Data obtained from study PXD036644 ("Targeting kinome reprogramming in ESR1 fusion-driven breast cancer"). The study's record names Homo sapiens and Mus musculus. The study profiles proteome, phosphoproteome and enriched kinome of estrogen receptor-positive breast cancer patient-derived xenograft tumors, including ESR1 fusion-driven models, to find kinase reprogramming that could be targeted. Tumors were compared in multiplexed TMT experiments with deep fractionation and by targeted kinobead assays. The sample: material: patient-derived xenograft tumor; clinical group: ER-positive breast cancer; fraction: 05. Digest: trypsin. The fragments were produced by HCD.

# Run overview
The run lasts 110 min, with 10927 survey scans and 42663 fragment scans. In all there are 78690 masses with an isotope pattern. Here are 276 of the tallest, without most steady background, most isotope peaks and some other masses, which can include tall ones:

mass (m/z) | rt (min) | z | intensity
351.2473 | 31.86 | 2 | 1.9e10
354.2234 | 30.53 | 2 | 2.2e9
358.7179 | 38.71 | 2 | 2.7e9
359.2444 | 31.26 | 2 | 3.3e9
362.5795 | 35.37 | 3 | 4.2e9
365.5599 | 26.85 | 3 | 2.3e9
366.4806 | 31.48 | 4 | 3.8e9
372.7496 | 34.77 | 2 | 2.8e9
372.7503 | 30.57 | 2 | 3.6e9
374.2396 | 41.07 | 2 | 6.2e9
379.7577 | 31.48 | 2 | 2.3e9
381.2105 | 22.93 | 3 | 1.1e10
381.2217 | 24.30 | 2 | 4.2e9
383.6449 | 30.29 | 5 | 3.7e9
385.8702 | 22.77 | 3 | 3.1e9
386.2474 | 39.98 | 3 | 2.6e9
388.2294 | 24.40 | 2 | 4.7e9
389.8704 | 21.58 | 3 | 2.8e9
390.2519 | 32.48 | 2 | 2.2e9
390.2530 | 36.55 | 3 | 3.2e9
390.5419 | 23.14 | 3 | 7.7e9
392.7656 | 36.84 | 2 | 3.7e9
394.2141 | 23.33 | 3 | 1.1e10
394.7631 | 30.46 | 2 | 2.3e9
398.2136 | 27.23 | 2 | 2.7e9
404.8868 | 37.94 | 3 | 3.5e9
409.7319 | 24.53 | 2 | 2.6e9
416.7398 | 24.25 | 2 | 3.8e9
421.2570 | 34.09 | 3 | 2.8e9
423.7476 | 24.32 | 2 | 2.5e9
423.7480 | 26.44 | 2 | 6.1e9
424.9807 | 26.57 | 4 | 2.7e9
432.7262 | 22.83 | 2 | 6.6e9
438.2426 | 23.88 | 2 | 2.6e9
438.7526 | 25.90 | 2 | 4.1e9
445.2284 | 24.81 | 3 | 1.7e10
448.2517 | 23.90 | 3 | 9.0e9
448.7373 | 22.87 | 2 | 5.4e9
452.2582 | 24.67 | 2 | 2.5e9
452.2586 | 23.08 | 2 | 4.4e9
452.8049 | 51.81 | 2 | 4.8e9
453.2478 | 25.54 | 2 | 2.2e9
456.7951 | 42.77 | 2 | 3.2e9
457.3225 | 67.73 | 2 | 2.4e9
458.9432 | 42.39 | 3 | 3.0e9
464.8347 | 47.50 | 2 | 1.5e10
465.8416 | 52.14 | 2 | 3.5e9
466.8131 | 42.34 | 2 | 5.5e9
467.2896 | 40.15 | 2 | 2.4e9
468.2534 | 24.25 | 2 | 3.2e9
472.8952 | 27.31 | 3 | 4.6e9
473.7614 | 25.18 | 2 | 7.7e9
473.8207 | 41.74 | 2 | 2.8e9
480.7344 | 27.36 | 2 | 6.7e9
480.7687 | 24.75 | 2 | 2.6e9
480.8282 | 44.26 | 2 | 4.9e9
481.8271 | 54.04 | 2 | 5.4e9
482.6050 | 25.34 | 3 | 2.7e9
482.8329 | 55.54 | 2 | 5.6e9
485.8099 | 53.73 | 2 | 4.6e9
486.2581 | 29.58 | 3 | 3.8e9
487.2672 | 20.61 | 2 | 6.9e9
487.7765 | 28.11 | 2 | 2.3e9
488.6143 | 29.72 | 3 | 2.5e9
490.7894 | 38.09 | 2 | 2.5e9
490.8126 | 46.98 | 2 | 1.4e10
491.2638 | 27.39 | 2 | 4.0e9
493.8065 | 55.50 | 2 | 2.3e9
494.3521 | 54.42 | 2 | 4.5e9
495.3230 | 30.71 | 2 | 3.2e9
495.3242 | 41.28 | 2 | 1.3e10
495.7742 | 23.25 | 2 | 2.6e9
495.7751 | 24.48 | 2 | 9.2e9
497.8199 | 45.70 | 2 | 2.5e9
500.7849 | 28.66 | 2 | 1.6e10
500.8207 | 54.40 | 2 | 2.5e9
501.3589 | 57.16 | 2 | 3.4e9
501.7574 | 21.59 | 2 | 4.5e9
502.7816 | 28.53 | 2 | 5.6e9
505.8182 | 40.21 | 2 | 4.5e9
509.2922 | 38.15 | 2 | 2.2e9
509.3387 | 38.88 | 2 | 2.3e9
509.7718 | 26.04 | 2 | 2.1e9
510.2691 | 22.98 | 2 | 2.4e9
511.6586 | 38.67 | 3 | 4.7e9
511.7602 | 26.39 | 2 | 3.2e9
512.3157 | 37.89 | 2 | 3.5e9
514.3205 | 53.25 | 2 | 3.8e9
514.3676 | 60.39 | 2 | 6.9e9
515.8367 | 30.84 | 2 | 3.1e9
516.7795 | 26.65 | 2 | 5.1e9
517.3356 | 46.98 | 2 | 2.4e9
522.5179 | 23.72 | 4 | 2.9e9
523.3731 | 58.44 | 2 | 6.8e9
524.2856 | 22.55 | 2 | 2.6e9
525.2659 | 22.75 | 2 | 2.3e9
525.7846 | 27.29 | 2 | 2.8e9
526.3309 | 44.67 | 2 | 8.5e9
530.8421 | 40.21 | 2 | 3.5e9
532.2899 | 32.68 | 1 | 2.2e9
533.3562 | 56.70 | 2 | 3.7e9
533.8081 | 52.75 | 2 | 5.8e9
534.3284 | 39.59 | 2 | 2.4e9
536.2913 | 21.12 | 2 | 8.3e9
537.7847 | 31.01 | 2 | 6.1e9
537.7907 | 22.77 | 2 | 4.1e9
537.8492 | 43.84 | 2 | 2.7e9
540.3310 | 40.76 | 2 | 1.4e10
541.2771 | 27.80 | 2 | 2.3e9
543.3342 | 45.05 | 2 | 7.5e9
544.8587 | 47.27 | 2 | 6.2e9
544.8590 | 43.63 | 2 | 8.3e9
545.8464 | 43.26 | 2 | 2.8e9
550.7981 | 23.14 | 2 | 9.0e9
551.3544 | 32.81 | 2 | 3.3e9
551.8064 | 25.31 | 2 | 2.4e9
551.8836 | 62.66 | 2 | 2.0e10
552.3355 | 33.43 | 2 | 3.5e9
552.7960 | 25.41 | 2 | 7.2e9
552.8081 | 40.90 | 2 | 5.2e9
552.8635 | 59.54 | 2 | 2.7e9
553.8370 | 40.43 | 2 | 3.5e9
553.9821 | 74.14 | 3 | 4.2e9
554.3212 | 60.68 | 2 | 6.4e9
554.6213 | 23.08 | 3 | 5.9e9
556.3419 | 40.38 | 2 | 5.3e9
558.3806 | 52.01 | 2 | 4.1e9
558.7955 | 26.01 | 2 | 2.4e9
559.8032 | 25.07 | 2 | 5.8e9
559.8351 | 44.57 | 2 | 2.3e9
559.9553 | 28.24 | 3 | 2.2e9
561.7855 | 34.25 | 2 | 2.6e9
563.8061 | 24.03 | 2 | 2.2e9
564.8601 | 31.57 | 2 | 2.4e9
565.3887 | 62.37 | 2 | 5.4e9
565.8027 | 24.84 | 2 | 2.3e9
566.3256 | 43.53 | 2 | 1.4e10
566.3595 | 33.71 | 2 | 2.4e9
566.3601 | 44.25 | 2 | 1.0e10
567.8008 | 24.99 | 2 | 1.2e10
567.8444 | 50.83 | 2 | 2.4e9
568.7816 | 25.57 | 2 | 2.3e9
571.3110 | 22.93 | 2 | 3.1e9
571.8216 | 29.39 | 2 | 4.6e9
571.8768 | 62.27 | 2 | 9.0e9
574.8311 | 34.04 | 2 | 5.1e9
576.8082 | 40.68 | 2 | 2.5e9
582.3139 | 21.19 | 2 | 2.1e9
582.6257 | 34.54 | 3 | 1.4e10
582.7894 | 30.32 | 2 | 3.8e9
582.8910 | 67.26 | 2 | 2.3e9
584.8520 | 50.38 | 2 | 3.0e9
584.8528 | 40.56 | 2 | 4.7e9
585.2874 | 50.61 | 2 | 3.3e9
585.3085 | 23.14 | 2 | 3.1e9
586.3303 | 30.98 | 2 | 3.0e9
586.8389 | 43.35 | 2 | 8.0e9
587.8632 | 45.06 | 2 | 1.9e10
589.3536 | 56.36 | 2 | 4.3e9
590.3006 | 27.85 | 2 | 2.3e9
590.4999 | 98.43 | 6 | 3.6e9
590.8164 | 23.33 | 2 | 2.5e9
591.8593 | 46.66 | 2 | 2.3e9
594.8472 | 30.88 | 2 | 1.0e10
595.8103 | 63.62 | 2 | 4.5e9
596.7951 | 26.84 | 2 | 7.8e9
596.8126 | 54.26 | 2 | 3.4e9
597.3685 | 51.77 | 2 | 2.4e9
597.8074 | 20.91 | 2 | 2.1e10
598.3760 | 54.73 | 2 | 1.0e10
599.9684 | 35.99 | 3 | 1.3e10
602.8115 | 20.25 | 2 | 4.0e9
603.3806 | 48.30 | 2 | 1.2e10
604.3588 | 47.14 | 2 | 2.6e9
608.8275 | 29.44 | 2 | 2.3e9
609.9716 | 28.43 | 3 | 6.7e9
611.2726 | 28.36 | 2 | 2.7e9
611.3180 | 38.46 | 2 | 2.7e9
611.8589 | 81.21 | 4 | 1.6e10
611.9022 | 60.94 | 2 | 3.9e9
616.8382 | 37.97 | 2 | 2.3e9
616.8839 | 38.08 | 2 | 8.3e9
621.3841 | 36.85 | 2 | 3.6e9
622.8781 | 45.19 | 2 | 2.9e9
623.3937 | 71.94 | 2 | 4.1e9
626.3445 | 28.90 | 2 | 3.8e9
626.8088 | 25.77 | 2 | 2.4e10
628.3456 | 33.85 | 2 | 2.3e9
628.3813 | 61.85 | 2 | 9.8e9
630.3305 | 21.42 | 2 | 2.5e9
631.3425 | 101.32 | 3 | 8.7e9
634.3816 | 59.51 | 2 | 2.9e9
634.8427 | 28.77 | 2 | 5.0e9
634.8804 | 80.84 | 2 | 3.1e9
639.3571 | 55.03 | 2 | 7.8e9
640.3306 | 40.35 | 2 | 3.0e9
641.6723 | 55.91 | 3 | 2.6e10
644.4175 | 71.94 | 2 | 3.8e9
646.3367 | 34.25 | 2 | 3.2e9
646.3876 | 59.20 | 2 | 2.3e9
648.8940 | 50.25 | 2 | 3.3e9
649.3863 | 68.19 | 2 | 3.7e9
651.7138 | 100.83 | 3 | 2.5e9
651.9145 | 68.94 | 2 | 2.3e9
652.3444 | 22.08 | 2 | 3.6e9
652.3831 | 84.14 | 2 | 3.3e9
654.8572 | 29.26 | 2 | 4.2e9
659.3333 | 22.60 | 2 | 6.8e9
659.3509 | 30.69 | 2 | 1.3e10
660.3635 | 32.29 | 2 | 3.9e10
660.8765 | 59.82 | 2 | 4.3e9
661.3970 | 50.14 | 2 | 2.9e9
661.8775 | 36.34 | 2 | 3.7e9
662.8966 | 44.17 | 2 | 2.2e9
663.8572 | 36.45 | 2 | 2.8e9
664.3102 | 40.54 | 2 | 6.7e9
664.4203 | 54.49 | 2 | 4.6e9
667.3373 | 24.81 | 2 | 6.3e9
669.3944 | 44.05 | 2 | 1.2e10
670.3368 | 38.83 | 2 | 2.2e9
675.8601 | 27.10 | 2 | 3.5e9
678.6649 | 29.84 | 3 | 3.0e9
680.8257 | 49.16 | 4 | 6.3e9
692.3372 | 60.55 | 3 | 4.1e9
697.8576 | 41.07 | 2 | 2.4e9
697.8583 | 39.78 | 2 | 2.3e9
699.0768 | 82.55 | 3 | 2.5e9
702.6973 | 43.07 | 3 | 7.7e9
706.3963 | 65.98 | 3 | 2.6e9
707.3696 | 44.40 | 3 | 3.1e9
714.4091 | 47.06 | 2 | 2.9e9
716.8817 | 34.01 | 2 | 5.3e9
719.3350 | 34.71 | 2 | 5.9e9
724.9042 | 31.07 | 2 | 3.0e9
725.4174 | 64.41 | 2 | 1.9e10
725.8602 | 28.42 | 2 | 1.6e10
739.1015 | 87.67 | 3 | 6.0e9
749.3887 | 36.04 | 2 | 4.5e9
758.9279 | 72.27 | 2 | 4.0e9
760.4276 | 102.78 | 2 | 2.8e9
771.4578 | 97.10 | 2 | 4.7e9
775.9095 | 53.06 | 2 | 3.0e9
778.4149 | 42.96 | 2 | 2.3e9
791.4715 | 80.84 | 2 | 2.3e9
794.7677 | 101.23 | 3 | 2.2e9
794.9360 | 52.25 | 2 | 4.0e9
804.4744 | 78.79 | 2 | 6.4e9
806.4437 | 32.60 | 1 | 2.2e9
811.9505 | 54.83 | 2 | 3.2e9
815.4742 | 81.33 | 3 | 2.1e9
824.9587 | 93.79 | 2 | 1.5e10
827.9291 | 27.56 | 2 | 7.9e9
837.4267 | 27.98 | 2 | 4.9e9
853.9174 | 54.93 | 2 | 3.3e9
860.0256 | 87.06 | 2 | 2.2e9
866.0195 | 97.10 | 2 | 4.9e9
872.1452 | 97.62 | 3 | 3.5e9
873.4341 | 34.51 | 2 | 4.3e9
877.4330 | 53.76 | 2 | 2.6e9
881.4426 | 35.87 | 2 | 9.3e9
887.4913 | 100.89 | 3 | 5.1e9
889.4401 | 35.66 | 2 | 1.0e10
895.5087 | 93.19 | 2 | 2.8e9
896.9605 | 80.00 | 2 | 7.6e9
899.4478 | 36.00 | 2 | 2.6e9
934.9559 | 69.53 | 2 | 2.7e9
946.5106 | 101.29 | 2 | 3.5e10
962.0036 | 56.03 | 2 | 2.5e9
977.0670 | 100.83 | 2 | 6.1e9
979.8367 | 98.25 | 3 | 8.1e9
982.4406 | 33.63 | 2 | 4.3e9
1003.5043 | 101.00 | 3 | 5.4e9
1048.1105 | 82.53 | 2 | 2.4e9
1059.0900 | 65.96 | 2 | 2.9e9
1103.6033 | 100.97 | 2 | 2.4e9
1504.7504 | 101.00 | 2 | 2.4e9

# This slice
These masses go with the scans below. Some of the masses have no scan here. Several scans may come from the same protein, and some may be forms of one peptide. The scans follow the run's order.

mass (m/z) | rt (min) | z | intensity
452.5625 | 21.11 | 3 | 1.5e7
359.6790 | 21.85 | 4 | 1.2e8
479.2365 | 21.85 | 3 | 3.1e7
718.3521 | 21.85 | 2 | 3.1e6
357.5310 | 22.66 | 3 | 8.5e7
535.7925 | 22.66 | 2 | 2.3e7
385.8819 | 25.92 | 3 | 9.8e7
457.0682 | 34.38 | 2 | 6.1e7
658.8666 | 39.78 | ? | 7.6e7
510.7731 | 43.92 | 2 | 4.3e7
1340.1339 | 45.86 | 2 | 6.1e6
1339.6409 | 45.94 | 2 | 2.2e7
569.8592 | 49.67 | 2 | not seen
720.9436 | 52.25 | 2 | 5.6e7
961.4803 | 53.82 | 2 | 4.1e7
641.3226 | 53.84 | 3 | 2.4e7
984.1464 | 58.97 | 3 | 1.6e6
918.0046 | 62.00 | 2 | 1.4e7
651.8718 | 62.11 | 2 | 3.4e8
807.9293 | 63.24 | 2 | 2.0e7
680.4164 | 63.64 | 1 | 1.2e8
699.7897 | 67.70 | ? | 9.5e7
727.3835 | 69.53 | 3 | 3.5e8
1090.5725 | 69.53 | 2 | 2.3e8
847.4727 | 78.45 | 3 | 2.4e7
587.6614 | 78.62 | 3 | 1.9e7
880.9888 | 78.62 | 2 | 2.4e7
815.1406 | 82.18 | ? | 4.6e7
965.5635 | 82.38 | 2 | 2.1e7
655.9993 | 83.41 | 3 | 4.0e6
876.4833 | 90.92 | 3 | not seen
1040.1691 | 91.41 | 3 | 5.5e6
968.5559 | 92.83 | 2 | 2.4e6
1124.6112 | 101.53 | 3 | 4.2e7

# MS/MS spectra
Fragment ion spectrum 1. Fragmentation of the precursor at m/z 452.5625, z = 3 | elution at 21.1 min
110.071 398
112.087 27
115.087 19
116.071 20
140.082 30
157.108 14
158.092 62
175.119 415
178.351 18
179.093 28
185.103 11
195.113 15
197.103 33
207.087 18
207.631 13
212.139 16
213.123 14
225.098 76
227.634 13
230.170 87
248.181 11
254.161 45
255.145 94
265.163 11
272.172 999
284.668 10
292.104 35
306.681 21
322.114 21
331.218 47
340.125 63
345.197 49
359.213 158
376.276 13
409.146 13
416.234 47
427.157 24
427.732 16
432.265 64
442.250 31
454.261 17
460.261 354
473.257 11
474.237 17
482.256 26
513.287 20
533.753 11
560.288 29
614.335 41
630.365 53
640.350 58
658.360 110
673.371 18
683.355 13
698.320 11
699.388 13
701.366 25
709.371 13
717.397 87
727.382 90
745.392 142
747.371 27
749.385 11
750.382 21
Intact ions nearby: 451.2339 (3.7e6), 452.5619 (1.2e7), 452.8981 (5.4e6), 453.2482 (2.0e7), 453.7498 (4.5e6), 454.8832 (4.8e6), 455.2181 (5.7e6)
Possible peptides:
  [TMT6plex]-ETPTSHSDPR | 0.99
From: Ubiquitin carboxyl-terminal hydrolase 28 (USP28, Q96RU2)
Peak assignments:
110.071	imm. H
112.087	imm. R-17
157.108	y1-18
158.092	y1-17
175.119	y1
197.103	int. SH-28
207.087	int. SH-18
225.098	int. SH
230.170	tag ion
254.161	y2-18
255.145	y2-17
272.172	y2
322.114	int. HSD-18
331.218	a1
340.125	int. HSD
359.213	b1
427.157	int. SHSD
432.265	a2
442.250	b2-18
460.261	b2
533.753	b8-18^2
630.365	a4
640.350	b4-18
658.360	b4
698.320	y6
717.397	a5
727.382	b5-18
745.392	b5

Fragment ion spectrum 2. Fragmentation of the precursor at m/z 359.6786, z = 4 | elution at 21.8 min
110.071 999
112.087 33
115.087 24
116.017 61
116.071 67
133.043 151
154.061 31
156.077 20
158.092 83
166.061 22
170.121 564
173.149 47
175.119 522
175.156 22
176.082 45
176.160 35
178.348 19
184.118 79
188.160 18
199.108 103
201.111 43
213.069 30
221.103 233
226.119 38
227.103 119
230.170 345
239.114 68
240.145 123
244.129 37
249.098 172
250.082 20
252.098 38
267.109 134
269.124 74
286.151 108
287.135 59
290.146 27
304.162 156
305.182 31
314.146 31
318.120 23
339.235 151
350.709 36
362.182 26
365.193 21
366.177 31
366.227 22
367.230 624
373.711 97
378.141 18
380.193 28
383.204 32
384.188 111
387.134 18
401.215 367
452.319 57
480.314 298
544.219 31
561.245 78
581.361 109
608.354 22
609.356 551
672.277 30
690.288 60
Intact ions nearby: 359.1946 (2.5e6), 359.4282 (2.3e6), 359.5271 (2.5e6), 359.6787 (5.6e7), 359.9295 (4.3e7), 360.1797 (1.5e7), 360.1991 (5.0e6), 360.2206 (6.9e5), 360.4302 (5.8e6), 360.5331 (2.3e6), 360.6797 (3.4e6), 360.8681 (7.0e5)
Possible peptides:
  [TMT6plex]-HLEHEC[Carbamidomethyl]PER | 0.99
From: TNF receptor-associated factor 2 (TRAF2, Q12933)
Peak assignments:
110.071	imm. H
112.087	imm. R-17
133.043	imm. C(cam)
158.092	y1-17
175.119	y1
184.118	b1^2
199.108	int. PE-28
201.111	y3^2
227.103	int. PE
230.170	tag ion
239.114	int. EH-28
249.098	int. EH-18
267.109	int. EH
286.151	y2-18
287.135	y2-17
304.162	y2
305.182	b3^2
339.235	a1
362.182	int. LEH-18
367.230	b1
373.711	b4^2
380.193	int. LEH
383.204	y3-18
384.188	y3-17
387.134	int. EC[Carbamidomethyl]P
401.215	y3
452.319	a2
480.314	b2
544.219	y4-17
561.245	y4
581.361	a3
609.356	b3
672.277	y5-18
690.288	y5

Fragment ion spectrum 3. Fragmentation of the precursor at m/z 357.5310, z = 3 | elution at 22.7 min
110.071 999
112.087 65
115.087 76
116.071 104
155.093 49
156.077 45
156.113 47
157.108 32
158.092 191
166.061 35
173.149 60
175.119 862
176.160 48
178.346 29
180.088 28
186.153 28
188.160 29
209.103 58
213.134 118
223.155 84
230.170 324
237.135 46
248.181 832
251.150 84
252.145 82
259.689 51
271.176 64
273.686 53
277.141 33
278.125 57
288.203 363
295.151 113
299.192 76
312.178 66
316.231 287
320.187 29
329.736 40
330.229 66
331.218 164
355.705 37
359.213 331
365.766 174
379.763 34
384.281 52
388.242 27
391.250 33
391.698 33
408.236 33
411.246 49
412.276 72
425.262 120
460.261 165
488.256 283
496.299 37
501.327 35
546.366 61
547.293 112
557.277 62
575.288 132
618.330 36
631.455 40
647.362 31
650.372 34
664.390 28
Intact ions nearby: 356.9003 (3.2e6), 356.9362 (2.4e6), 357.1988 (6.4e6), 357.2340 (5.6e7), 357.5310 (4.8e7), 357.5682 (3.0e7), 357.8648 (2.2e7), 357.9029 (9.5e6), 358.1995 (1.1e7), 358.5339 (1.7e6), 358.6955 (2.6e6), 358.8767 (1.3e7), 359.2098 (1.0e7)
Possible peptides:
  [TMT6plex]-EESAHLR | 0.99
From: Mitotic spindle assembly checkpoint protein MAD1 (MAD1L1, Q9Y6D9)
Peak assignments:
110.071	imm. H
112.087	imm. R-17
157.108	y1-18
158.092	y1-17
175.119	y1
209.103	int. AH
213.134	y3^2
223.155	int. HL-28
230.170	tag ion
251.150	int. HL
271.176	y2-17
288.203	y2
331.218	a1
359.213	b1
408.236	y3-17
425.262	y3
460.261	a2
488.256	b2
496.299	y4
547.293	a3
557.277	b3-18
575.288	b3

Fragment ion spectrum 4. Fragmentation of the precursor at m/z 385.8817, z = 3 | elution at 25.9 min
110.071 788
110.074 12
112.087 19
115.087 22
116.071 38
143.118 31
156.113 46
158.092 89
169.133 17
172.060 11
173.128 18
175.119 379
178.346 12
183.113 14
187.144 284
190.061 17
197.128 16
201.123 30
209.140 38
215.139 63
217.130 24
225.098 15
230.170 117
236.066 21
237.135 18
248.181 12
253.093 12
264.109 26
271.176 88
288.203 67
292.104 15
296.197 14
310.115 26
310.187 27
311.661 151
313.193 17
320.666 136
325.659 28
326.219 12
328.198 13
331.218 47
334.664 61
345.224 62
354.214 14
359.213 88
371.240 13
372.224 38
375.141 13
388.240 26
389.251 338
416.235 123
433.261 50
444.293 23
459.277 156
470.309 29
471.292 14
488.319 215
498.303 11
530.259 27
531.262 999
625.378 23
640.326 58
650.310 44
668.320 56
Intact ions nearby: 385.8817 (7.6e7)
Possible peptides:
  [TMT6plex]-EGDHVTIR | 0.99
From: Cell surface glycoprotein MUC18 (Mcam, Q8R2Y2, Mus musculus)
Peak assignments:
110.071	imm. H
112.087	imm. R-17
158.092	y1-17
173.128	int. VT-28
175.119	y1
183.113	int. VT-18
187.144	int. TI-28
197.128	int. TI-18
201.123	int. VT
209.140	int. HV-28
215.139	int. TI
225.098	int. DH-28
230.170	tag ion
237.135	int. HV
253.093	int. DH
271.176	y2-17
288.203	y2
310.115	int. GDH
313.193	y5^2
325.659	b4-18^2
331.218	a1
334.664	b4^2
359.213	b1
371.240	y3-18
372.224	y3-17
388.240	a2
389.251	y3
416.235	b2
470.309	y4-18
471.292	y4-17
488.319	y4
531.262	b3
625.378	y5
640.326	a4
650.310	b4-18
668.320	b4

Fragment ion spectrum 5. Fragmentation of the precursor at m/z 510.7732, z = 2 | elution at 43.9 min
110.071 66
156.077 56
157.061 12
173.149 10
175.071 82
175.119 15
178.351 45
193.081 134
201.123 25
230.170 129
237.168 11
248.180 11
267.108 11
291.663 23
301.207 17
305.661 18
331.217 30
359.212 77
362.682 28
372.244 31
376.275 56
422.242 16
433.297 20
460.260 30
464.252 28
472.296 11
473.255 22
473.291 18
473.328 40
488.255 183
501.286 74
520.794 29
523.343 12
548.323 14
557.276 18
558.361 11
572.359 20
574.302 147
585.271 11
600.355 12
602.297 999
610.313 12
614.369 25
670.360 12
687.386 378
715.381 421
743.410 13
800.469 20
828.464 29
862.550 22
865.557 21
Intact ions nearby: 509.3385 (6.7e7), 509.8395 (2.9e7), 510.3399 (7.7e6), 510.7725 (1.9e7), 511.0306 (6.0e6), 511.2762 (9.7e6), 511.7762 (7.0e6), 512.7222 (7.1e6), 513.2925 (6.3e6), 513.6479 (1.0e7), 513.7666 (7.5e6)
Possible peptides:
  [TMT6plex]-EENLLSS | 0.45
  [TMT6plex]-EENLISS | 0.25
  [TMT6plex]-EENILSS | 0.05
From: Eukaryotic translation initiation factor 4E transporter (EIF4ENIF1, Q9NRA8) (or a close relative), if the peptide is right
Peak assignments (first sequence):
175.071	y2-18
193.081	y2
201.123	int. LS
230.170	tag ion
331.217	a1
359.212	b1
460.260	a2
488.255	b2
574.302	a3
585.271	b3-17
602.297	b3
687.386	a4
715.381	b4
800.469	a5
828.464	b5

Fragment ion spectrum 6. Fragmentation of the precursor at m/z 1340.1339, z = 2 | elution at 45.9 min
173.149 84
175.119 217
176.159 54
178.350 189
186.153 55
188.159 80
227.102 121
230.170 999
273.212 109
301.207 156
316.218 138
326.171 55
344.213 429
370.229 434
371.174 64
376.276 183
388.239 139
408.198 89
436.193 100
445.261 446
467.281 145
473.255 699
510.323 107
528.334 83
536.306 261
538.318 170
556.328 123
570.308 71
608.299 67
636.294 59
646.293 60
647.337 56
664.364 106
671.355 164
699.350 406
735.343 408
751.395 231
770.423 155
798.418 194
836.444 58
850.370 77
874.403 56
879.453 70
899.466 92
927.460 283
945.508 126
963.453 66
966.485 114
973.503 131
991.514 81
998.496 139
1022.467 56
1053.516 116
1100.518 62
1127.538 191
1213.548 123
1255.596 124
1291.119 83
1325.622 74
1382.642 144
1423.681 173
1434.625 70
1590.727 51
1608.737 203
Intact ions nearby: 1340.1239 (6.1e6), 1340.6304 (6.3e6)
Possible peptides:
  [TMT6plex]-NEPEVEAEQPLC[Carbamidomethyl]SSQSQC[Carbamidomethyl]K[TMT6plex] as its M+1 isotope | 0.90
From: Gem-associated protein 5 (GEMIN5, Q8TEQ6)
Peak assignments:
227.102	int. EP
230.170	tag ion
316.218	a1
326.171	int. PEV
344.213	b1
371.174	int. PLC[Carbamidomethyl]
376.276	y1
445.261	a2
473.255	b2
536.306	y2
570.308	b3
647.337	y3-17
664.364	y3
671.355	a4
699.350	b4
751.395	y4
770.423	a5
798.418	b5
879.453	y5
899.466	a6
927.460	b6
966.485	y6
998.496	b7
1053.516	y7
1127.538	b8
1213.548	y8
1255.596	b9
1423.681	y10
1608.737	b12-17

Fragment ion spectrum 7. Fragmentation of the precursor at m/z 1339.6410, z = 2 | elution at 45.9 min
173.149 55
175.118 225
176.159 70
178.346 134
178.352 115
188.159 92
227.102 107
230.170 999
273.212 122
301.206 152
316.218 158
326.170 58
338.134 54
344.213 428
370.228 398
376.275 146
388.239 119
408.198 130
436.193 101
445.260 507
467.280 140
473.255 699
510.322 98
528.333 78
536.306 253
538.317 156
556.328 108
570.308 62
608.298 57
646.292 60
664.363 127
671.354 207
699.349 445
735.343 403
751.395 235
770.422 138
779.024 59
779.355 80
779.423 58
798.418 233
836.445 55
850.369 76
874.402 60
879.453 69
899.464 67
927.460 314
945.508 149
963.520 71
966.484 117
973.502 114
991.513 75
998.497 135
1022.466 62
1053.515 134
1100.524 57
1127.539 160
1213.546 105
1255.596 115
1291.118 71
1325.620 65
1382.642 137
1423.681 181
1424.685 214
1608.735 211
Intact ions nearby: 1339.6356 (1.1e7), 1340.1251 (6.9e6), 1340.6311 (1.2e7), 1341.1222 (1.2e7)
Possible peptides:
  [TMT6plex]-NEPEVEAEQPLC[Carbamidomethyl]SSQSQC[Carbamidomethyl]K[TMT6plex] | 0.99
From: Gem-associated protein 5 (GEMIN5, Q8TEQ6)
Peak assignments:
227.102	int. EP
230.170	tag ion
316.218	a1
326.170	int. PEV
344.213	b1
376.275	y1
445.260	a2
473.255	b2
536.306	y2
570.308	b3
664.363	y3
671.354	a4
699.349	b4
751.395	y4
770.422	a5
798.418	b5
879.453	y5
899.464	a6
927.460	b6
966.484	y6
998.497	b7
1053.515	y7
1127.539	b8
1213.546	y8
1255.596	b9
1423.681	y10
1424.685	y10+i
1608.735	b12-17

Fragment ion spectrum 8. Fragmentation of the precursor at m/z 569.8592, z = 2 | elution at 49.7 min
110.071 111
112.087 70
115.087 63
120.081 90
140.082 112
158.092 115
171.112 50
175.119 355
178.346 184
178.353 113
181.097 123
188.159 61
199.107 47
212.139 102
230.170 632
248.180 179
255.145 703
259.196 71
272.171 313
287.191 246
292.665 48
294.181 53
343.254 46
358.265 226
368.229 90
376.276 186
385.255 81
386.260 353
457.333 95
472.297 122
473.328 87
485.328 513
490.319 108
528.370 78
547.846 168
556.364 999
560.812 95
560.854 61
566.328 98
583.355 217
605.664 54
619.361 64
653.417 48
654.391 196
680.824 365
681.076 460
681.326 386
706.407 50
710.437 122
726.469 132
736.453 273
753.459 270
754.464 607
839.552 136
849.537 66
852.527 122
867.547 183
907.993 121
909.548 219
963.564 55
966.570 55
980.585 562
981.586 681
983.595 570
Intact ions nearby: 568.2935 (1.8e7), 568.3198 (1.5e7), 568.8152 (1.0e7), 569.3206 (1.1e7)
Possible peptides:
  [TMT6plex]-GVVAPTLPR | 0.99
From: ATP-dependent DNA helicase Q1 (RECQL, P46063)
Peak assignments:
112.087	imm. R-17
158.092	y1-17
171.112	int. VA
175.119	y1
181.097	int. PT-18
199.107	int. PT
230.170	tag ion
255.145	y2-17
259.196	a1
272.171	y2
287.191	b1
358.265	a2
368.229	y3-17
385.255	y3
386.260	b2
457.333	a3
485.328	b3
528.370	a4
556.364	b4
560.854	prec-18^2
566.328	y5-17
583.355	y5
653.417	b5
654.391	y6
726.469	a6
736.453	b6-18
753.459	y7
754.464	b6
839.552	a7
849.537	b7-18
852.527	y8
867.547	b7

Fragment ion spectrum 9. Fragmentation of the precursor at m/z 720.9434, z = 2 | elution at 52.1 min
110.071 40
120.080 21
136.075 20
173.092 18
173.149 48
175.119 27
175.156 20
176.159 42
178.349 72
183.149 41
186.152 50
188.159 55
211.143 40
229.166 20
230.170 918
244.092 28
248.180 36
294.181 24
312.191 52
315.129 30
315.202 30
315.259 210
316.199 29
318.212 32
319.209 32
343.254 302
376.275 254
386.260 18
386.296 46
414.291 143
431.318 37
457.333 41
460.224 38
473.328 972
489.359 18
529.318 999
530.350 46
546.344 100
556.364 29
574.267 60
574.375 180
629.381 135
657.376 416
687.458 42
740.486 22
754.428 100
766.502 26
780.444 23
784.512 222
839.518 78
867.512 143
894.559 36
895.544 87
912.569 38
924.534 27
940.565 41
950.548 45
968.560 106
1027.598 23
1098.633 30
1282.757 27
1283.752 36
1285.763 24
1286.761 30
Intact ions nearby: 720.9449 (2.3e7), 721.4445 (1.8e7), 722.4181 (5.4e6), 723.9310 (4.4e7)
Possible peptides:
  [TMT6plex]-LADQPLTPK[TMT6plex] | 0.99
From: Ubiquitin-like protein 7 (UBL7, Q96S82)
Peak assignments:
183.149	int. PL-28
211.143	int. PL
230.170	tag ion
244.092	int. DQ
294.181	int. PLT-18
312.191	int. PLT
315.129	int. ADQ
315.259	a1
343.254	b1
376.275	y1
386.296	a2
414.291	b2
473.328	y2
529.318	b3
556.364	y3-18
574.375	y3
629.381	a4
657.376	b4
687.458	y4
754.428	b5
766.502	y5-18
784.512	y5
839.518	a6
867.512	b6
894.559	y6-18
895.544	y6-17
912.569	y6
940.565	a7
950.548	b7-18
968.560	b7
1027.598	y7
1098.633	y8

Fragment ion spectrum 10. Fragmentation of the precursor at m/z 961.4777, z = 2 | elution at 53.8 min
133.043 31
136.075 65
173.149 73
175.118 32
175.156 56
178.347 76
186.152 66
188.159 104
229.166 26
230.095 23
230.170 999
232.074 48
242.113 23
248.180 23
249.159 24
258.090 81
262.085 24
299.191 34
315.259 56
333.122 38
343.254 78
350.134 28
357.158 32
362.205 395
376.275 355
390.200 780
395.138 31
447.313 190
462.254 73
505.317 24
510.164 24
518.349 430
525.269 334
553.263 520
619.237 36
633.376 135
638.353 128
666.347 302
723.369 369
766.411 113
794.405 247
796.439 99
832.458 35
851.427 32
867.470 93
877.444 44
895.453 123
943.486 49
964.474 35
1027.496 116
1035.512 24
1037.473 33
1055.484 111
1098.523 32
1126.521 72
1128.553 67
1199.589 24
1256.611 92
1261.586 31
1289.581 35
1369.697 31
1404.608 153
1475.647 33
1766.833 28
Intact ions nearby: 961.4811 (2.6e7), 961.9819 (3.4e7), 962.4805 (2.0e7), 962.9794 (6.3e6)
Possible peptides:
  [TMT6plex]-C[Carbamidomethyl]YLGATC[Carbamidomethyl]AYDAAK[TMT6plex] | 0.99
From: Gem-associated protein 5 (GEMIN5, Q8TEQ6)
Peak assignments:
133.043	imm. C(cam)
136.075	imm. Y
230.170	tag ion
232.074	int. C[Carbamidomethyl]A
262.085	int. TC[Carbamidomethyl]
333.122	int. ATC[Carbamidomethyl]
350.134	int. AYD
362.205	a1
376.275	y1
390.200	b1
395.138	int. C[Carbamidomethyl]AY
447.313	y2
510.164	int. C[Carbamidomethyl]AYD
518.349	y3
525.269	a2
553.263	b2
633.376	y4
638.353	a3
666.347	b3
723.369	b4
766.411	a5
794.405	b5
796.439	y5
867.470	y6
877.444	b6-18
895.453	b6
1037.473	b7-18
1055.484	b7
1098.523	a8
1126.521	b8
1128.553	y8
1199.589	y9
1256.611	y10
1261.586	a9
1289.581	b9
1369.697	y11
1404.608	b10
1475.647	b11

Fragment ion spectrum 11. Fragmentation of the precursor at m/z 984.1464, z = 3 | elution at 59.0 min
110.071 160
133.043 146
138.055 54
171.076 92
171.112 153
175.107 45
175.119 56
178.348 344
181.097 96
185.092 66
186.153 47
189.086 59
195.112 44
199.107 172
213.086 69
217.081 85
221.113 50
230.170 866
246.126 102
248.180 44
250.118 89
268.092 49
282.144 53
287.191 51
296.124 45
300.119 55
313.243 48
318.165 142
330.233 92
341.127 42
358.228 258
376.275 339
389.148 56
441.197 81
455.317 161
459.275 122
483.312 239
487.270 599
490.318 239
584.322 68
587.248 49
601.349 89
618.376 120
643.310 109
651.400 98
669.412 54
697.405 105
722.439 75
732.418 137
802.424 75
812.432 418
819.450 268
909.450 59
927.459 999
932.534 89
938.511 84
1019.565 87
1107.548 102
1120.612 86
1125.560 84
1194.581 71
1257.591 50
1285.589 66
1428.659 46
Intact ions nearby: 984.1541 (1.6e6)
Possible peptides:
  [TMT6plex]-QEPLDDPTC[Carbamidomethyl]IDTSETSLSNQNK[TMT6plex] | 0.99
From: Mastermind-like protein 3 (MAML3, Q96JK9)
Peak assignments:
133.043	imm. C(cam)
171.076	int. TS-18
171.112	int. PT-28
181.097	int. PT-18
185.092	int. DP-28
189.086	int. TS
199.107	int. PT
213.086	int. DP
217.081	int. DT
230.170	tag ion
330.233	a1
358.228	b1
376.275	y1
389.148	int. C[Carbamidomethyl]ID
441.197	int. PLDD
459.275	a2
487.270	b2
490.318	y2
584.322	b3
587.248	int. PTC[Carbamidomethyl]ID
601.349	y3-17
618.376	y3
669.412	a4
697.405	b4
732.418	y4
802.424	y5-17
812.432	b5
819.450	y5
909.450	b6-18
927.459	b6
932.534	y6
1019.565	y7
1107.548	b8-18
1120.612	y8
1125.560	b8
1257.591	a9
1285.589	b9

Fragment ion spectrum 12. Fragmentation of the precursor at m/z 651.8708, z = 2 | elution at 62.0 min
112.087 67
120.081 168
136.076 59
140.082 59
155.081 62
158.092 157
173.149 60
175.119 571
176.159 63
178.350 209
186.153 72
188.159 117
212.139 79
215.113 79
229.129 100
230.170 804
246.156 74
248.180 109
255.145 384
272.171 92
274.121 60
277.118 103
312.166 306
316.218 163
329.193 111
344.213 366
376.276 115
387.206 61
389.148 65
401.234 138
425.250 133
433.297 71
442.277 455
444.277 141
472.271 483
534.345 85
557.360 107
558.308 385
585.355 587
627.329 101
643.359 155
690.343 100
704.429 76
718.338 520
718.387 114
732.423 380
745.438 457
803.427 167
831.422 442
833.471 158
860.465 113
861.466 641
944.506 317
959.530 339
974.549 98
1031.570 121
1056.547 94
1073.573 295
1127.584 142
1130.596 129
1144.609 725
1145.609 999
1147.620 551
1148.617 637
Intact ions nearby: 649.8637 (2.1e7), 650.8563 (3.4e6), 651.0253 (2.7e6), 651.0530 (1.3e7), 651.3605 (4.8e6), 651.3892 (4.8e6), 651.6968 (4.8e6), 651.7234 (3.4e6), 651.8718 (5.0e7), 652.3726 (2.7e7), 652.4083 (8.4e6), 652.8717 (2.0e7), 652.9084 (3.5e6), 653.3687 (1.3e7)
Possible peptides:
  [TMT6plex]-NGAIFELGPR | 0.99
From: Protoporphyrinogen oxidase (PPOX, P50336)
Peak assignments:
112.087	imm. R-17
120.081	imm. F
155.081	int. GP
158.092	y1-17
175.119	y1
230.170	tag ion
255.145	y2-17
272.171	y2
277.118	int. FE
312.166	y3-17
316.218	a1
329.193	y3
344.213	b1
401.234	b2
425.250	y4-17
442.277	y4
444.277	a3
472.271	b3
557.360	a4
585.355	b4
643.359	prec-17^2
704.429	a5
718.387	y6
732.423	b5
833.471	a6
861.466	b6
959.530	y9
974.549	b7
1031.570	b8

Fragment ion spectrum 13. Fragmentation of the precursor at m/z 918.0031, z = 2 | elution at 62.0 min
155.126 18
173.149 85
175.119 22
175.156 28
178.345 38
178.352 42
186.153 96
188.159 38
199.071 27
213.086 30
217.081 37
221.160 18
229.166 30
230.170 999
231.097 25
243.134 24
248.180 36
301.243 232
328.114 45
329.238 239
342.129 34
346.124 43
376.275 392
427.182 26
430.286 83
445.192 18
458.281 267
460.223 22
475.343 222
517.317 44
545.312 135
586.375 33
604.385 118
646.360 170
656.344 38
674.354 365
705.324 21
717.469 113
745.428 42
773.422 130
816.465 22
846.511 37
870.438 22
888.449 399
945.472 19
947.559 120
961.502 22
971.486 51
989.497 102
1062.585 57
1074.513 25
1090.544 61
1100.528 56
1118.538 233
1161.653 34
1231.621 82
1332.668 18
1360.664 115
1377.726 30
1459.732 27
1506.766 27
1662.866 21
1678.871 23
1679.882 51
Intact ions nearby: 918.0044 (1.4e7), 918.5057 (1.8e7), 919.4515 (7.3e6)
Possible peptides:
  [TMT6plex]-VESEVDTELEVK[TMT6plex] | 0.99
From: Plexin-C1 (PLXNC1, O60486)
Peak assignments:
199.071	int. ES-18
213.086	int. TE-18
217.081	int. ES
230.170	tag ion
231.097	int. TE
243.134	int. EL
301.243	a1
328.114	int. ESE-18
329.238	b1
346.124	int. ESE
376.275	y1
430.286	a2
445.192	int. ESEV
458.281	b2
475.343	y2
517.317	a3
545.312	b3
586.375	y3-18
604.385	y3
646.360	a4
656.344	b4-18
674.354	b4
717.469	y4
745.428	a5
773.422	b5
846.511	y5
870.438	b6-18
888.449	b6
947.559	y6
961.502	a7
971.486	b7-18
989.497	b7
1062.585	y7
1090.544	a8
1100.528	b8-18
1118.538	b8
1161.653	y8
1231.621	b9
1332.668	a10
1360.664	b10
1377.726	y10
1459.732	b11
1506.766	y11

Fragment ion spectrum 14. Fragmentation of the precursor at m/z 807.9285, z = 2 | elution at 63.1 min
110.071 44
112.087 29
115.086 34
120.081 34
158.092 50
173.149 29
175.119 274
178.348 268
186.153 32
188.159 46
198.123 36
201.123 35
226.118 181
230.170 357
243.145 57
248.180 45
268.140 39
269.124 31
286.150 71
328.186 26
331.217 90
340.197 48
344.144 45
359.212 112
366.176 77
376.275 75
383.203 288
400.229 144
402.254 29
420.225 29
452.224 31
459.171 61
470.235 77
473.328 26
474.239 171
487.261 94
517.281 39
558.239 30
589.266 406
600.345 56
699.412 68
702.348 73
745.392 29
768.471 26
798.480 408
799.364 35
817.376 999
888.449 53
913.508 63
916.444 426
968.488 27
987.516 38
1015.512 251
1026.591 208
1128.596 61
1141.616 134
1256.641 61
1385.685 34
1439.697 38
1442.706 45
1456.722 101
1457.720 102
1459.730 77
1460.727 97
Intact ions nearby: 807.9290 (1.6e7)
Possible peptides:
  [TMT6plex]-EDDLDVVLSPQR | 0.99
From: Eukaryotic translation initiation factor 4E transporter (EIF4ENIF1, Q9NRA8)
Peak assignments:
112.087	imm. R-17
158.092	y1-17
175.119	y1
198.123	int. PQ-28
201.123	int. LS
226.118	int. PQ
230.170	tag ion
286.150	y2-17
328.186	int. LDV
331.217	a1
344.144	int. DDL
359.212	b1
383.203	y3-17
400.229	y3
459.171	int. DDLD
470.235	y4-17
474.239	b2
487.261	y4
589.266	b3
600.345	y5
699.412	y6
702.348	b4
798.480	y7
799.364	b5-18
817.376	b5
888.449	a6
913.508	y8
916.444	b6
987.516	a7
1015.512	b7
1026.591	y9
1128.596	b8
1141.616	y10
1256.641	y11

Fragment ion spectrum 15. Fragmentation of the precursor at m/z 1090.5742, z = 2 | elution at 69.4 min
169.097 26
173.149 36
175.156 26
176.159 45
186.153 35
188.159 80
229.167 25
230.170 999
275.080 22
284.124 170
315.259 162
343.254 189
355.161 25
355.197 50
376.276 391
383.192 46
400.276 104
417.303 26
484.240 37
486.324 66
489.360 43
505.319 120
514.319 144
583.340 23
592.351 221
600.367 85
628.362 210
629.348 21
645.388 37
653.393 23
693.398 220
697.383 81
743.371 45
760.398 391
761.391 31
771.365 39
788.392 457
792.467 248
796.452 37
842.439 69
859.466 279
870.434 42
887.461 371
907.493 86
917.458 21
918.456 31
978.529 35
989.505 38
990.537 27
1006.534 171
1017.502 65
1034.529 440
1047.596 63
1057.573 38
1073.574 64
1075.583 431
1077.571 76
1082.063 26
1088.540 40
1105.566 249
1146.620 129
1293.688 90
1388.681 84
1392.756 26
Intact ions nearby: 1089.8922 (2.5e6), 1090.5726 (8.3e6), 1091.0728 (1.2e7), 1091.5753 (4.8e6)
Possible peptides:
  [TMT6plex]-LGNNC[Carbamidomethyl]VFAPADVTSEK[TMT6plex] | 0.99
From: 3-hydroxyacyl-CoA dehydrogenase type-2 (HSD17B10, Q99714)
Peak assignments:
169.097	int. AP
230.170	tag ion
275.080	int. NC[Carbamidomethyl]
284.124	int. PAD
315.259	a1
343.254	b1
355.161	int. APAD
376.276	y1
383.192	int. PADV
400.276	b2
484.240	int. PADVT
486.324	a3
505.319	y2
514.319	b3
592.351	y3
600.367	a4
628.362	b4
693.398	y4
760.398	a5
771.365	b5-17
788.392	b5
792.467	y5
859.466	a6
870.434	b6-17
887.461	b6
907.493	y6
978.529	y7
1006.534	a7
1017.502	b7-17
1034.529	b7
1057.573	y8-18
1075.583	y8
1077.571	a8
1082.063	prec-17^2
1088.540	b8-17
1105.566	b8
1146.620	y9
1293.688	y10
1388.681	b11
1392.756	y11

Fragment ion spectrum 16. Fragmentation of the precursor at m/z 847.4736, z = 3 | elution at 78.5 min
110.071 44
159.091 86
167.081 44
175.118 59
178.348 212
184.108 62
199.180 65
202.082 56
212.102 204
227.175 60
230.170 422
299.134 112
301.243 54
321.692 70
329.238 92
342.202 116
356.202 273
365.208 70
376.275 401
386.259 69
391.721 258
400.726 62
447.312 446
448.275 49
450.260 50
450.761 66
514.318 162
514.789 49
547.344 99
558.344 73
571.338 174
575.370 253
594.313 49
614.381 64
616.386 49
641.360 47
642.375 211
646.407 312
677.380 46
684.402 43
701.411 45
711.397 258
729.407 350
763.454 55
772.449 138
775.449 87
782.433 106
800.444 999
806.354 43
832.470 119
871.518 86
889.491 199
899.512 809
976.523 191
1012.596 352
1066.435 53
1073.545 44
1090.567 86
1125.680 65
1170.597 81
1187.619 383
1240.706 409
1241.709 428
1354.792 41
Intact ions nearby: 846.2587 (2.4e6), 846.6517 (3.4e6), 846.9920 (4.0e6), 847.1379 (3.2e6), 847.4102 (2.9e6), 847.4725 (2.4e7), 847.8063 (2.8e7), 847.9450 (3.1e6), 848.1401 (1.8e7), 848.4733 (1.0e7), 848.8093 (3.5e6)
Possible peptides:
  [TMT6plex]-VGQGASAVLLDLPNSGGEAQAK[TMT6plex] | 0.99
From: 3-hydroxyacyl-CoA dehydrogenase type-2 (HSD17B10, Q99714)
Peak assignments:
184.108	int. PN-28
199.180	int. LL-28
202.082	int. NS
212.102	int. PN
227.175	int. LL
230.170	tag ion
299.134	int. PNS
301.243	a1
329.238	b1
342.202	int. LLD
376.275	y1
386.259	b2
447.312	y2
514.318	b3
558.344	y3-17
571.338	b4
575.370	y3
594.313	y10^2
614.381	a5
642.375	b5
646.407	y4
701.411	a6
711.397	b6-18
729.407	b6
772.449	a7
775.449	y5
782.433	b7-18
800.444	b7
832.470	y6
871.518	a8
889.491	y7
899.512	b8
976.523	y8
1012.596	b9
1073.545	y9-17
1090.567	y9
1125.680	b10
1170.597	y10-17
1187.619	y10
1240.706	b11
1241.709	b11+i

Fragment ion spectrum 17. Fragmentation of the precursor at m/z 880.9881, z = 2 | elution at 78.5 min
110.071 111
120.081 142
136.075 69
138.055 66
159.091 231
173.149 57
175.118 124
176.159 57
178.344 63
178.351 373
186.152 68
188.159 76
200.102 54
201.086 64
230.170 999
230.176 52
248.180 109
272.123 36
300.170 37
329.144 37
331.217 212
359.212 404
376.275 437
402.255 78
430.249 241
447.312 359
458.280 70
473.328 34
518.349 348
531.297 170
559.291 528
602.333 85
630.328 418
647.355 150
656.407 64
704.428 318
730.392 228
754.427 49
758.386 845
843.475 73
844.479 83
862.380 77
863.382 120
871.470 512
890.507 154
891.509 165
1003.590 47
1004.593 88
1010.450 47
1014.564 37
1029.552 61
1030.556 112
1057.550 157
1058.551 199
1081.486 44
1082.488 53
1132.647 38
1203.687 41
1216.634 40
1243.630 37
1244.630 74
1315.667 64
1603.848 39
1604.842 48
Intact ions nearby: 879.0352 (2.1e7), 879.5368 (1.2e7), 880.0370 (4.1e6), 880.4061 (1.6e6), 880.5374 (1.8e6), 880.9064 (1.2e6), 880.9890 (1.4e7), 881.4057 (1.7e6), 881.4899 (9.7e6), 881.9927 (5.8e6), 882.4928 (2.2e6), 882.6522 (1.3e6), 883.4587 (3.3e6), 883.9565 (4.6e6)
Possible peptides:
  [TMT6plex]-EAEAQLWWAAK[TMT6plex] | 0.99
From: Cilia- and flagella-associated protein 298 (CFAP298, P57076)
Peak assignments:
159.091	imm. W
200.102	int. AQ
201.086	int. AE
230.170	tag ion
272.123	int. AEA
300.170	int. LW
329.144	int. EAQ
331.217	a1
359.212	b1
376.275	y1
402.255	a2
430.249	b2
447.312	y2
518.349	y3
531.297	a3
559.291	b3
602.333	a4
630.328	b4
704.428	y4
730.392	a5
758.386	b5
843.475	a6
871.470	b6
890.507	y5
891.509	y5+i
1003.590	y6
1029.552	a7
1057.550	b7
1058.551	b7+i
1243.630	b8

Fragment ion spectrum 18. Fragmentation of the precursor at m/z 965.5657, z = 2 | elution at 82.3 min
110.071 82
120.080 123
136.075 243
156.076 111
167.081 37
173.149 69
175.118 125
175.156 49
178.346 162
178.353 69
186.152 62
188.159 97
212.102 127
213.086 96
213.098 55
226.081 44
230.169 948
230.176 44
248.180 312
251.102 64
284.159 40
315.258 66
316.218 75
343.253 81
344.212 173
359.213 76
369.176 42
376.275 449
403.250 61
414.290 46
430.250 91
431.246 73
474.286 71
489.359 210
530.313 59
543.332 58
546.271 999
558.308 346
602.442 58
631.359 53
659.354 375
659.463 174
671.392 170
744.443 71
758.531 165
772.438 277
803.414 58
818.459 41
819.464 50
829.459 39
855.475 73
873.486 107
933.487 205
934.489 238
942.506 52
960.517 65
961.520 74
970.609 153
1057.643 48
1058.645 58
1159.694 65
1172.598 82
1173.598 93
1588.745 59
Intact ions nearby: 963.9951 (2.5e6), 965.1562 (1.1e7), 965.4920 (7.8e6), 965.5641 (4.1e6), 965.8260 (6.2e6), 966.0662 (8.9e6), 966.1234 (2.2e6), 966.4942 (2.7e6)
Possible peptides:
  [TMT6plex]-NSDLLTSPDVGLLK[TMT6plex] | 0.99
From: Transcription factor Jun (JUN, P05412)
Peak assignments:
213.086	int. PD
230.169	tag ion
316.218	a1
344.212	b1
369.176	int. PDVG
376.275	y1
403.250	a2
431.246	b2
489.359	y2
546.271	b3
602.442	y3
631.359	a4
659.354	b4
659.463	y4
744.443	a5
758.531	y5
772.438	b5
855.475	b6-18
873.486	b6
942.506	b7-18
960.517	b7
961.520	b7+i
970.609	y7
1057.643	y8
1058.645	y8+i
1172.598	b9
1173.598	b9+i

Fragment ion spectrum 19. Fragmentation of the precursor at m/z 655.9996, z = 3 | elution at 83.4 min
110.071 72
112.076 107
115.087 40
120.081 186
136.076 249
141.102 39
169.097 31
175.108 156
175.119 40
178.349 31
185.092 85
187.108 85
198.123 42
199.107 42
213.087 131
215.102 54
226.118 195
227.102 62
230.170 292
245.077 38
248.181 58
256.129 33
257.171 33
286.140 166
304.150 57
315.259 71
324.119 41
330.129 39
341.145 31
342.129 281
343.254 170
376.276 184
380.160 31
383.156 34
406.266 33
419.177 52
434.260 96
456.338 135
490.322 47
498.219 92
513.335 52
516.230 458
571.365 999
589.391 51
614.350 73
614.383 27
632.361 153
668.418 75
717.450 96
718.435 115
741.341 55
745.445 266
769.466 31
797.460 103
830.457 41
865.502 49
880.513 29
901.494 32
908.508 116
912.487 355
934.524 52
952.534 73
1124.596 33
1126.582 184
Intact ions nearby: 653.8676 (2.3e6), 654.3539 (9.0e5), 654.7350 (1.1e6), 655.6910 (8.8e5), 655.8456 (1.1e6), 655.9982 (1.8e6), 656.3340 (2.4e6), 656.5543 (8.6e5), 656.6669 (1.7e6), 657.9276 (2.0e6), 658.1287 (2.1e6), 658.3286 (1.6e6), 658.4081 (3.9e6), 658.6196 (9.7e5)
Possible peptides: not identified

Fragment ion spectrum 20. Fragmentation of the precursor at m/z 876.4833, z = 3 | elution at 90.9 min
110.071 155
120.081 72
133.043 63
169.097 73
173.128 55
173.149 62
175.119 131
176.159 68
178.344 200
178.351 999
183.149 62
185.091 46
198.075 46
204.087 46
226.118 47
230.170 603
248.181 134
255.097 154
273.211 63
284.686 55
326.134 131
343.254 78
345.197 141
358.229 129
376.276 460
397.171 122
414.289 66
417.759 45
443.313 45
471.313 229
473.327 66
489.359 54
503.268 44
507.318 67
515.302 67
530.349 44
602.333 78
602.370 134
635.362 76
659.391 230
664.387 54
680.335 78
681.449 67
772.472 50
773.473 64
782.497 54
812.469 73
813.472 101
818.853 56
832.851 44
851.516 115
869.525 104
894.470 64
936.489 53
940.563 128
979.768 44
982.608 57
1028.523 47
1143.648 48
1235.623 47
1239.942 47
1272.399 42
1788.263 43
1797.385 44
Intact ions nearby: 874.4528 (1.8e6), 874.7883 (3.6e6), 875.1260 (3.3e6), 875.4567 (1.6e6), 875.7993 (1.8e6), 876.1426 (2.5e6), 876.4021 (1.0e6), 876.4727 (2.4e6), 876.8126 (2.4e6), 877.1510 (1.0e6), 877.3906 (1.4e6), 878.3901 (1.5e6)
Possible peptides:
  [TMT6plex]-QLPLTSIC[Carbamidomethyl]LETDSPALGPEK[TMT6plex] | 0.99
From: Deoxyribonuclease TATDN3 (TATDN3, Q17R31)
Peak assignments:
133.043	imm. C(cam)
230.170	tag ion
358.229	b1
376.276	y1
443.313	a2
471.313	b2
602.370	y3
659.391	y4
681.449	b4
772.472	y5
782.497	b5
851.516	b6-18
869.525	b6
940.563	y7
982.608	b7

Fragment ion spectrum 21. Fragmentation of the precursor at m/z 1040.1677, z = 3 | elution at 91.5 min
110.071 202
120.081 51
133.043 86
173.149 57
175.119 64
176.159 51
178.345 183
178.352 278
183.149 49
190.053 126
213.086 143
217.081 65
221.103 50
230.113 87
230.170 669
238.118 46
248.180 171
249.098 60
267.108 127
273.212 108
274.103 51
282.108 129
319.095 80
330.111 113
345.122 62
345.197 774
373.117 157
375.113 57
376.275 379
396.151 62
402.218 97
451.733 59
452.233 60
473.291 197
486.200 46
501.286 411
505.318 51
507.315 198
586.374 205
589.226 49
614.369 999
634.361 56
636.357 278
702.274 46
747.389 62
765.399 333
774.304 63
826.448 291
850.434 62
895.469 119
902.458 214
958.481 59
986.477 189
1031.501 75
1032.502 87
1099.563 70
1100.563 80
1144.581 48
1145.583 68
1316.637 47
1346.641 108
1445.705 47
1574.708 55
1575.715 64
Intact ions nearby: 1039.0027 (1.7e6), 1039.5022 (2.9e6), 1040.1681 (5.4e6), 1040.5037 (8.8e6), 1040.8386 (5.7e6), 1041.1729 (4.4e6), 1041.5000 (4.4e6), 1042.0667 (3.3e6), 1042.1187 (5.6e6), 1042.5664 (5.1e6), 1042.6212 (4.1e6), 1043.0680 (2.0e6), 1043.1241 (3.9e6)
Possible peptides:
  [TMT6plex]-N[Deamidated]GVLPDC[Carbamidomethyl]LTDGSDVVSDLEHEEMK[TMT6plex] | 0.99
From: Cilia- and flagella-associated protein 36 (CFAP36, Q96G28)
Peak assignments:
110.071	imm. H
133.043	imm. C(cam)
213.086	int. PD
217.081	int. TD
230.170	tag ion
249.098	int. EH-18
267.108	int. EH
274.103	int. TDG
345.197	b1
373.117	int. PDC[Carbamidomethyl]
375.113	int. DGSD
376.275	y1
396.151	int. EHE
402.218	b2
451.733	y5^2
452.233	y5^2+i
473.291	a3
486.200	int. LPDC[Carbamidomethyl]
501.286	b3
507.315	y2
586.374	a4
614.369	b4
636.357	y3
702.274	int. PDC[Carbamidomethyl]LTD
747.389	y4-18
765.399	y4
826.448	b6
902.458	y5
958.481	a7
986.477	b7
1031.501	y6
1032.502	y6+i
1099.563	b8
1100.563	b8+i
1144.581	y7
1145.583	y7+i
1346.641	y9
1445.705	y10
1574.708	b13
1575.715	b13+i

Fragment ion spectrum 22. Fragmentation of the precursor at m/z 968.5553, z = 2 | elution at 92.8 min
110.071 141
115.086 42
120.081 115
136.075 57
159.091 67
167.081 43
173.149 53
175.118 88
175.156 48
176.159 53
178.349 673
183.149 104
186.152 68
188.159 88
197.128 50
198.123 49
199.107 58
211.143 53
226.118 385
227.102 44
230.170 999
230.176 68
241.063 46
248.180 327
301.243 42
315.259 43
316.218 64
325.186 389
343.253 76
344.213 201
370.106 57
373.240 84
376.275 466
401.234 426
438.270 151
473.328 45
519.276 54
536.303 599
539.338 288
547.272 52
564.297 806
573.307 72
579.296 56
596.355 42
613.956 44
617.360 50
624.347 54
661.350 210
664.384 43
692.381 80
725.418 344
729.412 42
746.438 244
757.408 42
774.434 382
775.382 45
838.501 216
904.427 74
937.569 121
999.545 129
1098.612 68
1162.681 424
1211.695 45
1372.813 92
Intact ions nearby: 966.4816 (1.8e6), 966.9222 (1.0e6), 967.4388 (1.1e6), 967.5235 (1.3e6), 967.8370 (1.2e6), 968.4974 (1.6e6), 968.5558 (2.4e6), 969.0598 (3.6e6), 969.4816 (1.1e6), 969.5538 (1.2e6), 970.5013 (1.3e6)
Possible peptides:
  [TMT6plex]-NGYPIPQVLWYK[TMT6plex] | 0.65
  [TMT6plex]-NGYPIPQVIWYK[TMT6plex] | 0.35
From: Cell surface glycoprotein MUC18 (Mcam, Q8R2Y2, Mus musculus)
Peak assignments (first sequence):
136.075	imm. Y
159.091	imm. W
183.149	int. PI-28
198.123	int. PQ-28
211.143	int. PI
226.118	int. PQ
230.170	tag ion
316.218	a1
325.186	int. PQV
344.213	b1
373.240	a2
376.275	y1
401.234	b2
438.270	int. IPQV
536.303	a3
539.338	y2
547.272	b3-17
564.297	b3
624.347	int. PQVLW
661.350	b4
725.418	y3
746.438	a5
757.408	b5-17
774.434	b5
838.501	y4
937.569	y5
999.545	b7
1098.612	b8
1162.681	y7
1211.695	b9
1372.813	y9

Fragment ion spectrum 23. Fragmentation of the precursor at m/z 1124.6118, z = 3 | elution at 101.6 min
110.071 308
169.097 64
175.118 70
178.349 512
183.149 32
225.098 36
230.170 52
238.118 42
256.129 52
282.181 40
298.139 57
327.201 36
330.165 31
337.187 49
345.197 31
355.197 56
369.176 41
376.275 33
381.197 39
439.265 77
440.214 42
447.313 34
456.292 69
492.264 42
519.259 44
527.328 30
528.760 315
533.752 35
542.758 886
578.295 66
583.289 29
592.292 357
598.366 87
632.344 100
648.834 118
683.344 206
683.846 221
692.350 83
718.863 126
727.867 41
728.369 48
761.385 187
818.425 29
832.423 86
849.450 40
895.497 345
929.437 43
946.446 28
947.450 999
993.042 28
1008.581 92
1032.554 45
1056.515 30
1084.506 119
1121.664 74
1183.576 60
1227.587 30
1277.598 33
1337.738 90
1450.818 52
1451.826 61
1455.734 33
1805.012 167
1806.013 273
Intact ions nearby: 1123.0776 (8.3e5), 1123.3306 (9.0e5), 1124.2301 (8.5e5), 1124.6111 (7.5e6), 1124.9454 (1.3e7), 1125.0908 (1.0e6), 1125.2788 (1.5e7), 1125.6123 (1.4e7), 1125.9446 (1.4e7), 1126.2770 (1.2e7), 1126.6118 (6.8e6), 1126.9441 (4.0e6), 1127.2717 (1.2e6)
Possible peptides:
  [TMT6plex]-DSSLEADHVISAIPASVLSELLPAEAAPLAR | 0.99
From: Protoporphyrinogen oxidase (PPOX, P50336)
Peak assignments:
110.071	imm. H
169.097	int. PA
175.118	y1
230.170	tag ion
238.118	int. PAS-18
256.129	int. PAS
282.181	int. AIP
298.139	int. PAE
330.165	int. SLE
345.197	b1
355.197	int. PASV
369.176	int. PAEA
439.265	y4-17
440.214	int. PAEAA
456.292	y4
519.259	b3
527.328	y5
533.752	b8-18^2
542.758	b8^2
583.289	b9-18^2
592.292	b9^2
598.366	y6
632.344	b4
648.834	b10^2
683.344	b11-18^2
683.846	b11-18^2+i
692.350	b11^2
718.863	b12-18^2
727.867	b12^2
728.369	b12^2+i
761.385	b5
832.423	b6
895.497	y9
929.437	b7-18
947.450	b7
1008.581	y10
1056.515	a8
1084.506	b8
1121.664	y11
1183.576	b9
1337.738	y13
1450.818	y14
1451.826	y14+i
1805.012	y18
1806.013	y18+i

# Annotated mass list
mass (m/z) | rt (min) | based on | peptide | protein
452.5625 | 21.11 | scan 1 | [TMT6plex]-ETPTSHSDPR | USP28
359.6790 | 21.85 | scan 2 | [TMT6plex]-HLEHEC[Carbamidomethyl]PER | TRAF2
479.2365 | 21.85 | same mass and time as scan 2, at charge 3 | [TMT6plex]-HLEHEC[Carbamidomethyl]PER | TRAF2
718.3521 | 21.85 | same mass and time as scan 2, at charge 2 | [TMT6plex]-HLEHEC[Carbamidomethyl]PER | TRAF2
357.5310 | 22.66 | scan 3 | [TMT6plex]-EESAHLR | MAD1L1
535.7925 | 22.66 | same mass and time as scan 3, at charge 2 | [TMT6plex]-EESAHLR | MAD1L1
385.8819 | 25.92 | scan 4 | [TMT6plex]-EGDHVTIR | Mcam
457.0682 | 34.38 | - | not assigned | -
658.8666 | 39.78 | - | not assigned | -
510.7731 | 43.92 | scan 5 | [TMT6plex]-EENLLSS (only a guess) | EIF4ENIF1 (or a close relative), if the peptide is right
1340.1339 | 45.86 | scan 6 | [TMT6plex]-NEPEVEAEQPLC[Carbamidomethyl]SSQSQC[Carbamidomethyl]K[TMT6plex] as its M+1 isotope | GEMIN5
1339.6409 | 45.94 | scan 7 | [TMT6plex]-NEPEVEAEQPLC[Carbamidomethyl]SSQSQC[Carbamidomethyl]K[TMT6plex] | GEMIN5
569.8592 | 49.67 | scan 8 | [TMT6plex]-GVVAPTLPR | RECQL
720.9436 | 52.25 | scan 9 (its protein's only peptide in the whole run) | [TMT6plex]-LADQPLTPK[TMT6plex] | UBL7 (rests on one peptide)
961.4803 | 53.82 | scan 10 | [TMT6plex]-C[Carbamidomethyl]YLGATC[Carbamidomethyl]AYDAAK[TMT6plex] | GEMIN5
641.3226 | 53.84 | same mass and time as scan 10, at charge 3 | [TMT6plex]-C[Carbamidomethyl]YLGATC[Carbamidomethyl]AYDAAK[TMT6plex] | GEMIN5
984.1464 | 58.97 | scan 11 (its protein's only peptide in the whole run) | [TMT6plex]-QEPLDDPTC[Carbamidomethyl]IDTSETSLSNQNK[TMT6plex] | MAML3 (rests on one peptide)
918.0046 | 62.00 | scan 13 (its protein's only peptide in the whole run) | [TMT6plex]-VESEVDTELEVK[TMT6plex] | PLXNC1 (rests on one peptide)
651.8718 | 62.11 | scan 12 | [TMT6plex]-NGAIFELGPR | PPOX
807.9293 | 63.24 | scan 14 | [TMT6plex]-EDDLDVVLSPQR | EIF4ENIF1
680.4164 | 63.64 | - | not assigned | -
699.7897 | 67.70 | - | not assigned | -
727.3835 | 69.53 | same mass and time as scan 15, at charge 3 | [TMT6plex]-LGNNC[Carbamidomethyl]VFAPADVTSEK[TMT6plex] | HSD17B10
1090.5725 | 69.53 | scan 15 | [TMT6plex]-LGNNC[Carbamidomethyl]VFAPADVTSEK[TMT6plex] | HSD17B10
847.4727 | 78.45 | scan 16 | [TMT6plex]-VGQGASAVLLDLPNSGGEAQAK[TMT6plex] | HSD17B10
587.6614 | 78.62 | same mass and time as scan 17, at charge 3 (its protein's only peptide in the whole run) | [TMT6plex]-EAEAQLWWAAK[TMT6plex] | CFAP298 (rests on one peptide)
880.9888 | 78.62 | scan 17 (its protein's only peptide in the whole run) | [TMT6plex]-EAEAQLWWAAK[TMT6plex] | CFAP298 (rests on one peptide)
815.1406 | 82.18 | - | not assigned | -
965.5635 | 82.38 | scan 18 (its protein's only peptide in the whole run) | [TMT6plex]-NSDLLTSPDVGLLK[TMT6plex] | JUN (rests on one peptide)
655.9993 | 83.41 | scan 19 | not assigned | -
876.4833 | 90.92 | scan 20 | [TMT6plex]-QLPLTSIC[Carbamidomethyl]LETDSPALGPEK[TMT6plex] | TATDN3
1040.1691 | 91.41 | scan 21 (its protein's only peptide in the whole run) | [TMT6plex]-N[Deamidated]GVLPDC[Carbamidomethyl]LTDGSDVVSDLEHEEMK[TMT6plex] | CFAP36 (rests on one peptide)
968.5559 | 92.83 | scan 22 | [TMT6plex]-NGYPIPQVLWYK[TMT6plex] (I or L uncertain) | Mcam
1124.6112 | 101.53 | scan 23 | [TMT6plex]-DSSLEADHVISAIPASVLSELLPAEAAPLAR | PPOX

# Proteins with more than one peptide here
- Scans 4 and 22: 2 peptides of Cell surface glycoprotein MUC18 (Mcam, Q8R2Y2, Mus musculus). These scans cover residues 167-178 and 266-273 of its 648 residues.
- Scans 6, 7 and 10: 2 peptides of Gem-associated protein 5 (GEMIN5, Q8TEQ6). These scans cover residues 1045-1057 and 1404-1422 of its 1508 residues.
- Scans 12 and 23: 2 peptides of Protoporphyrinogen oxidase (PPOX, P50336). These scans cover residues 50-59 and 274-304 of its 477 residues.
- Scans 15 and 16: 2 peptides of 3-hydroxyacyl-CoA dehydrogenase type-2 (HSD17B10, Q99714). These scans cover residues 31-52 and 54-69 of its 261 residues.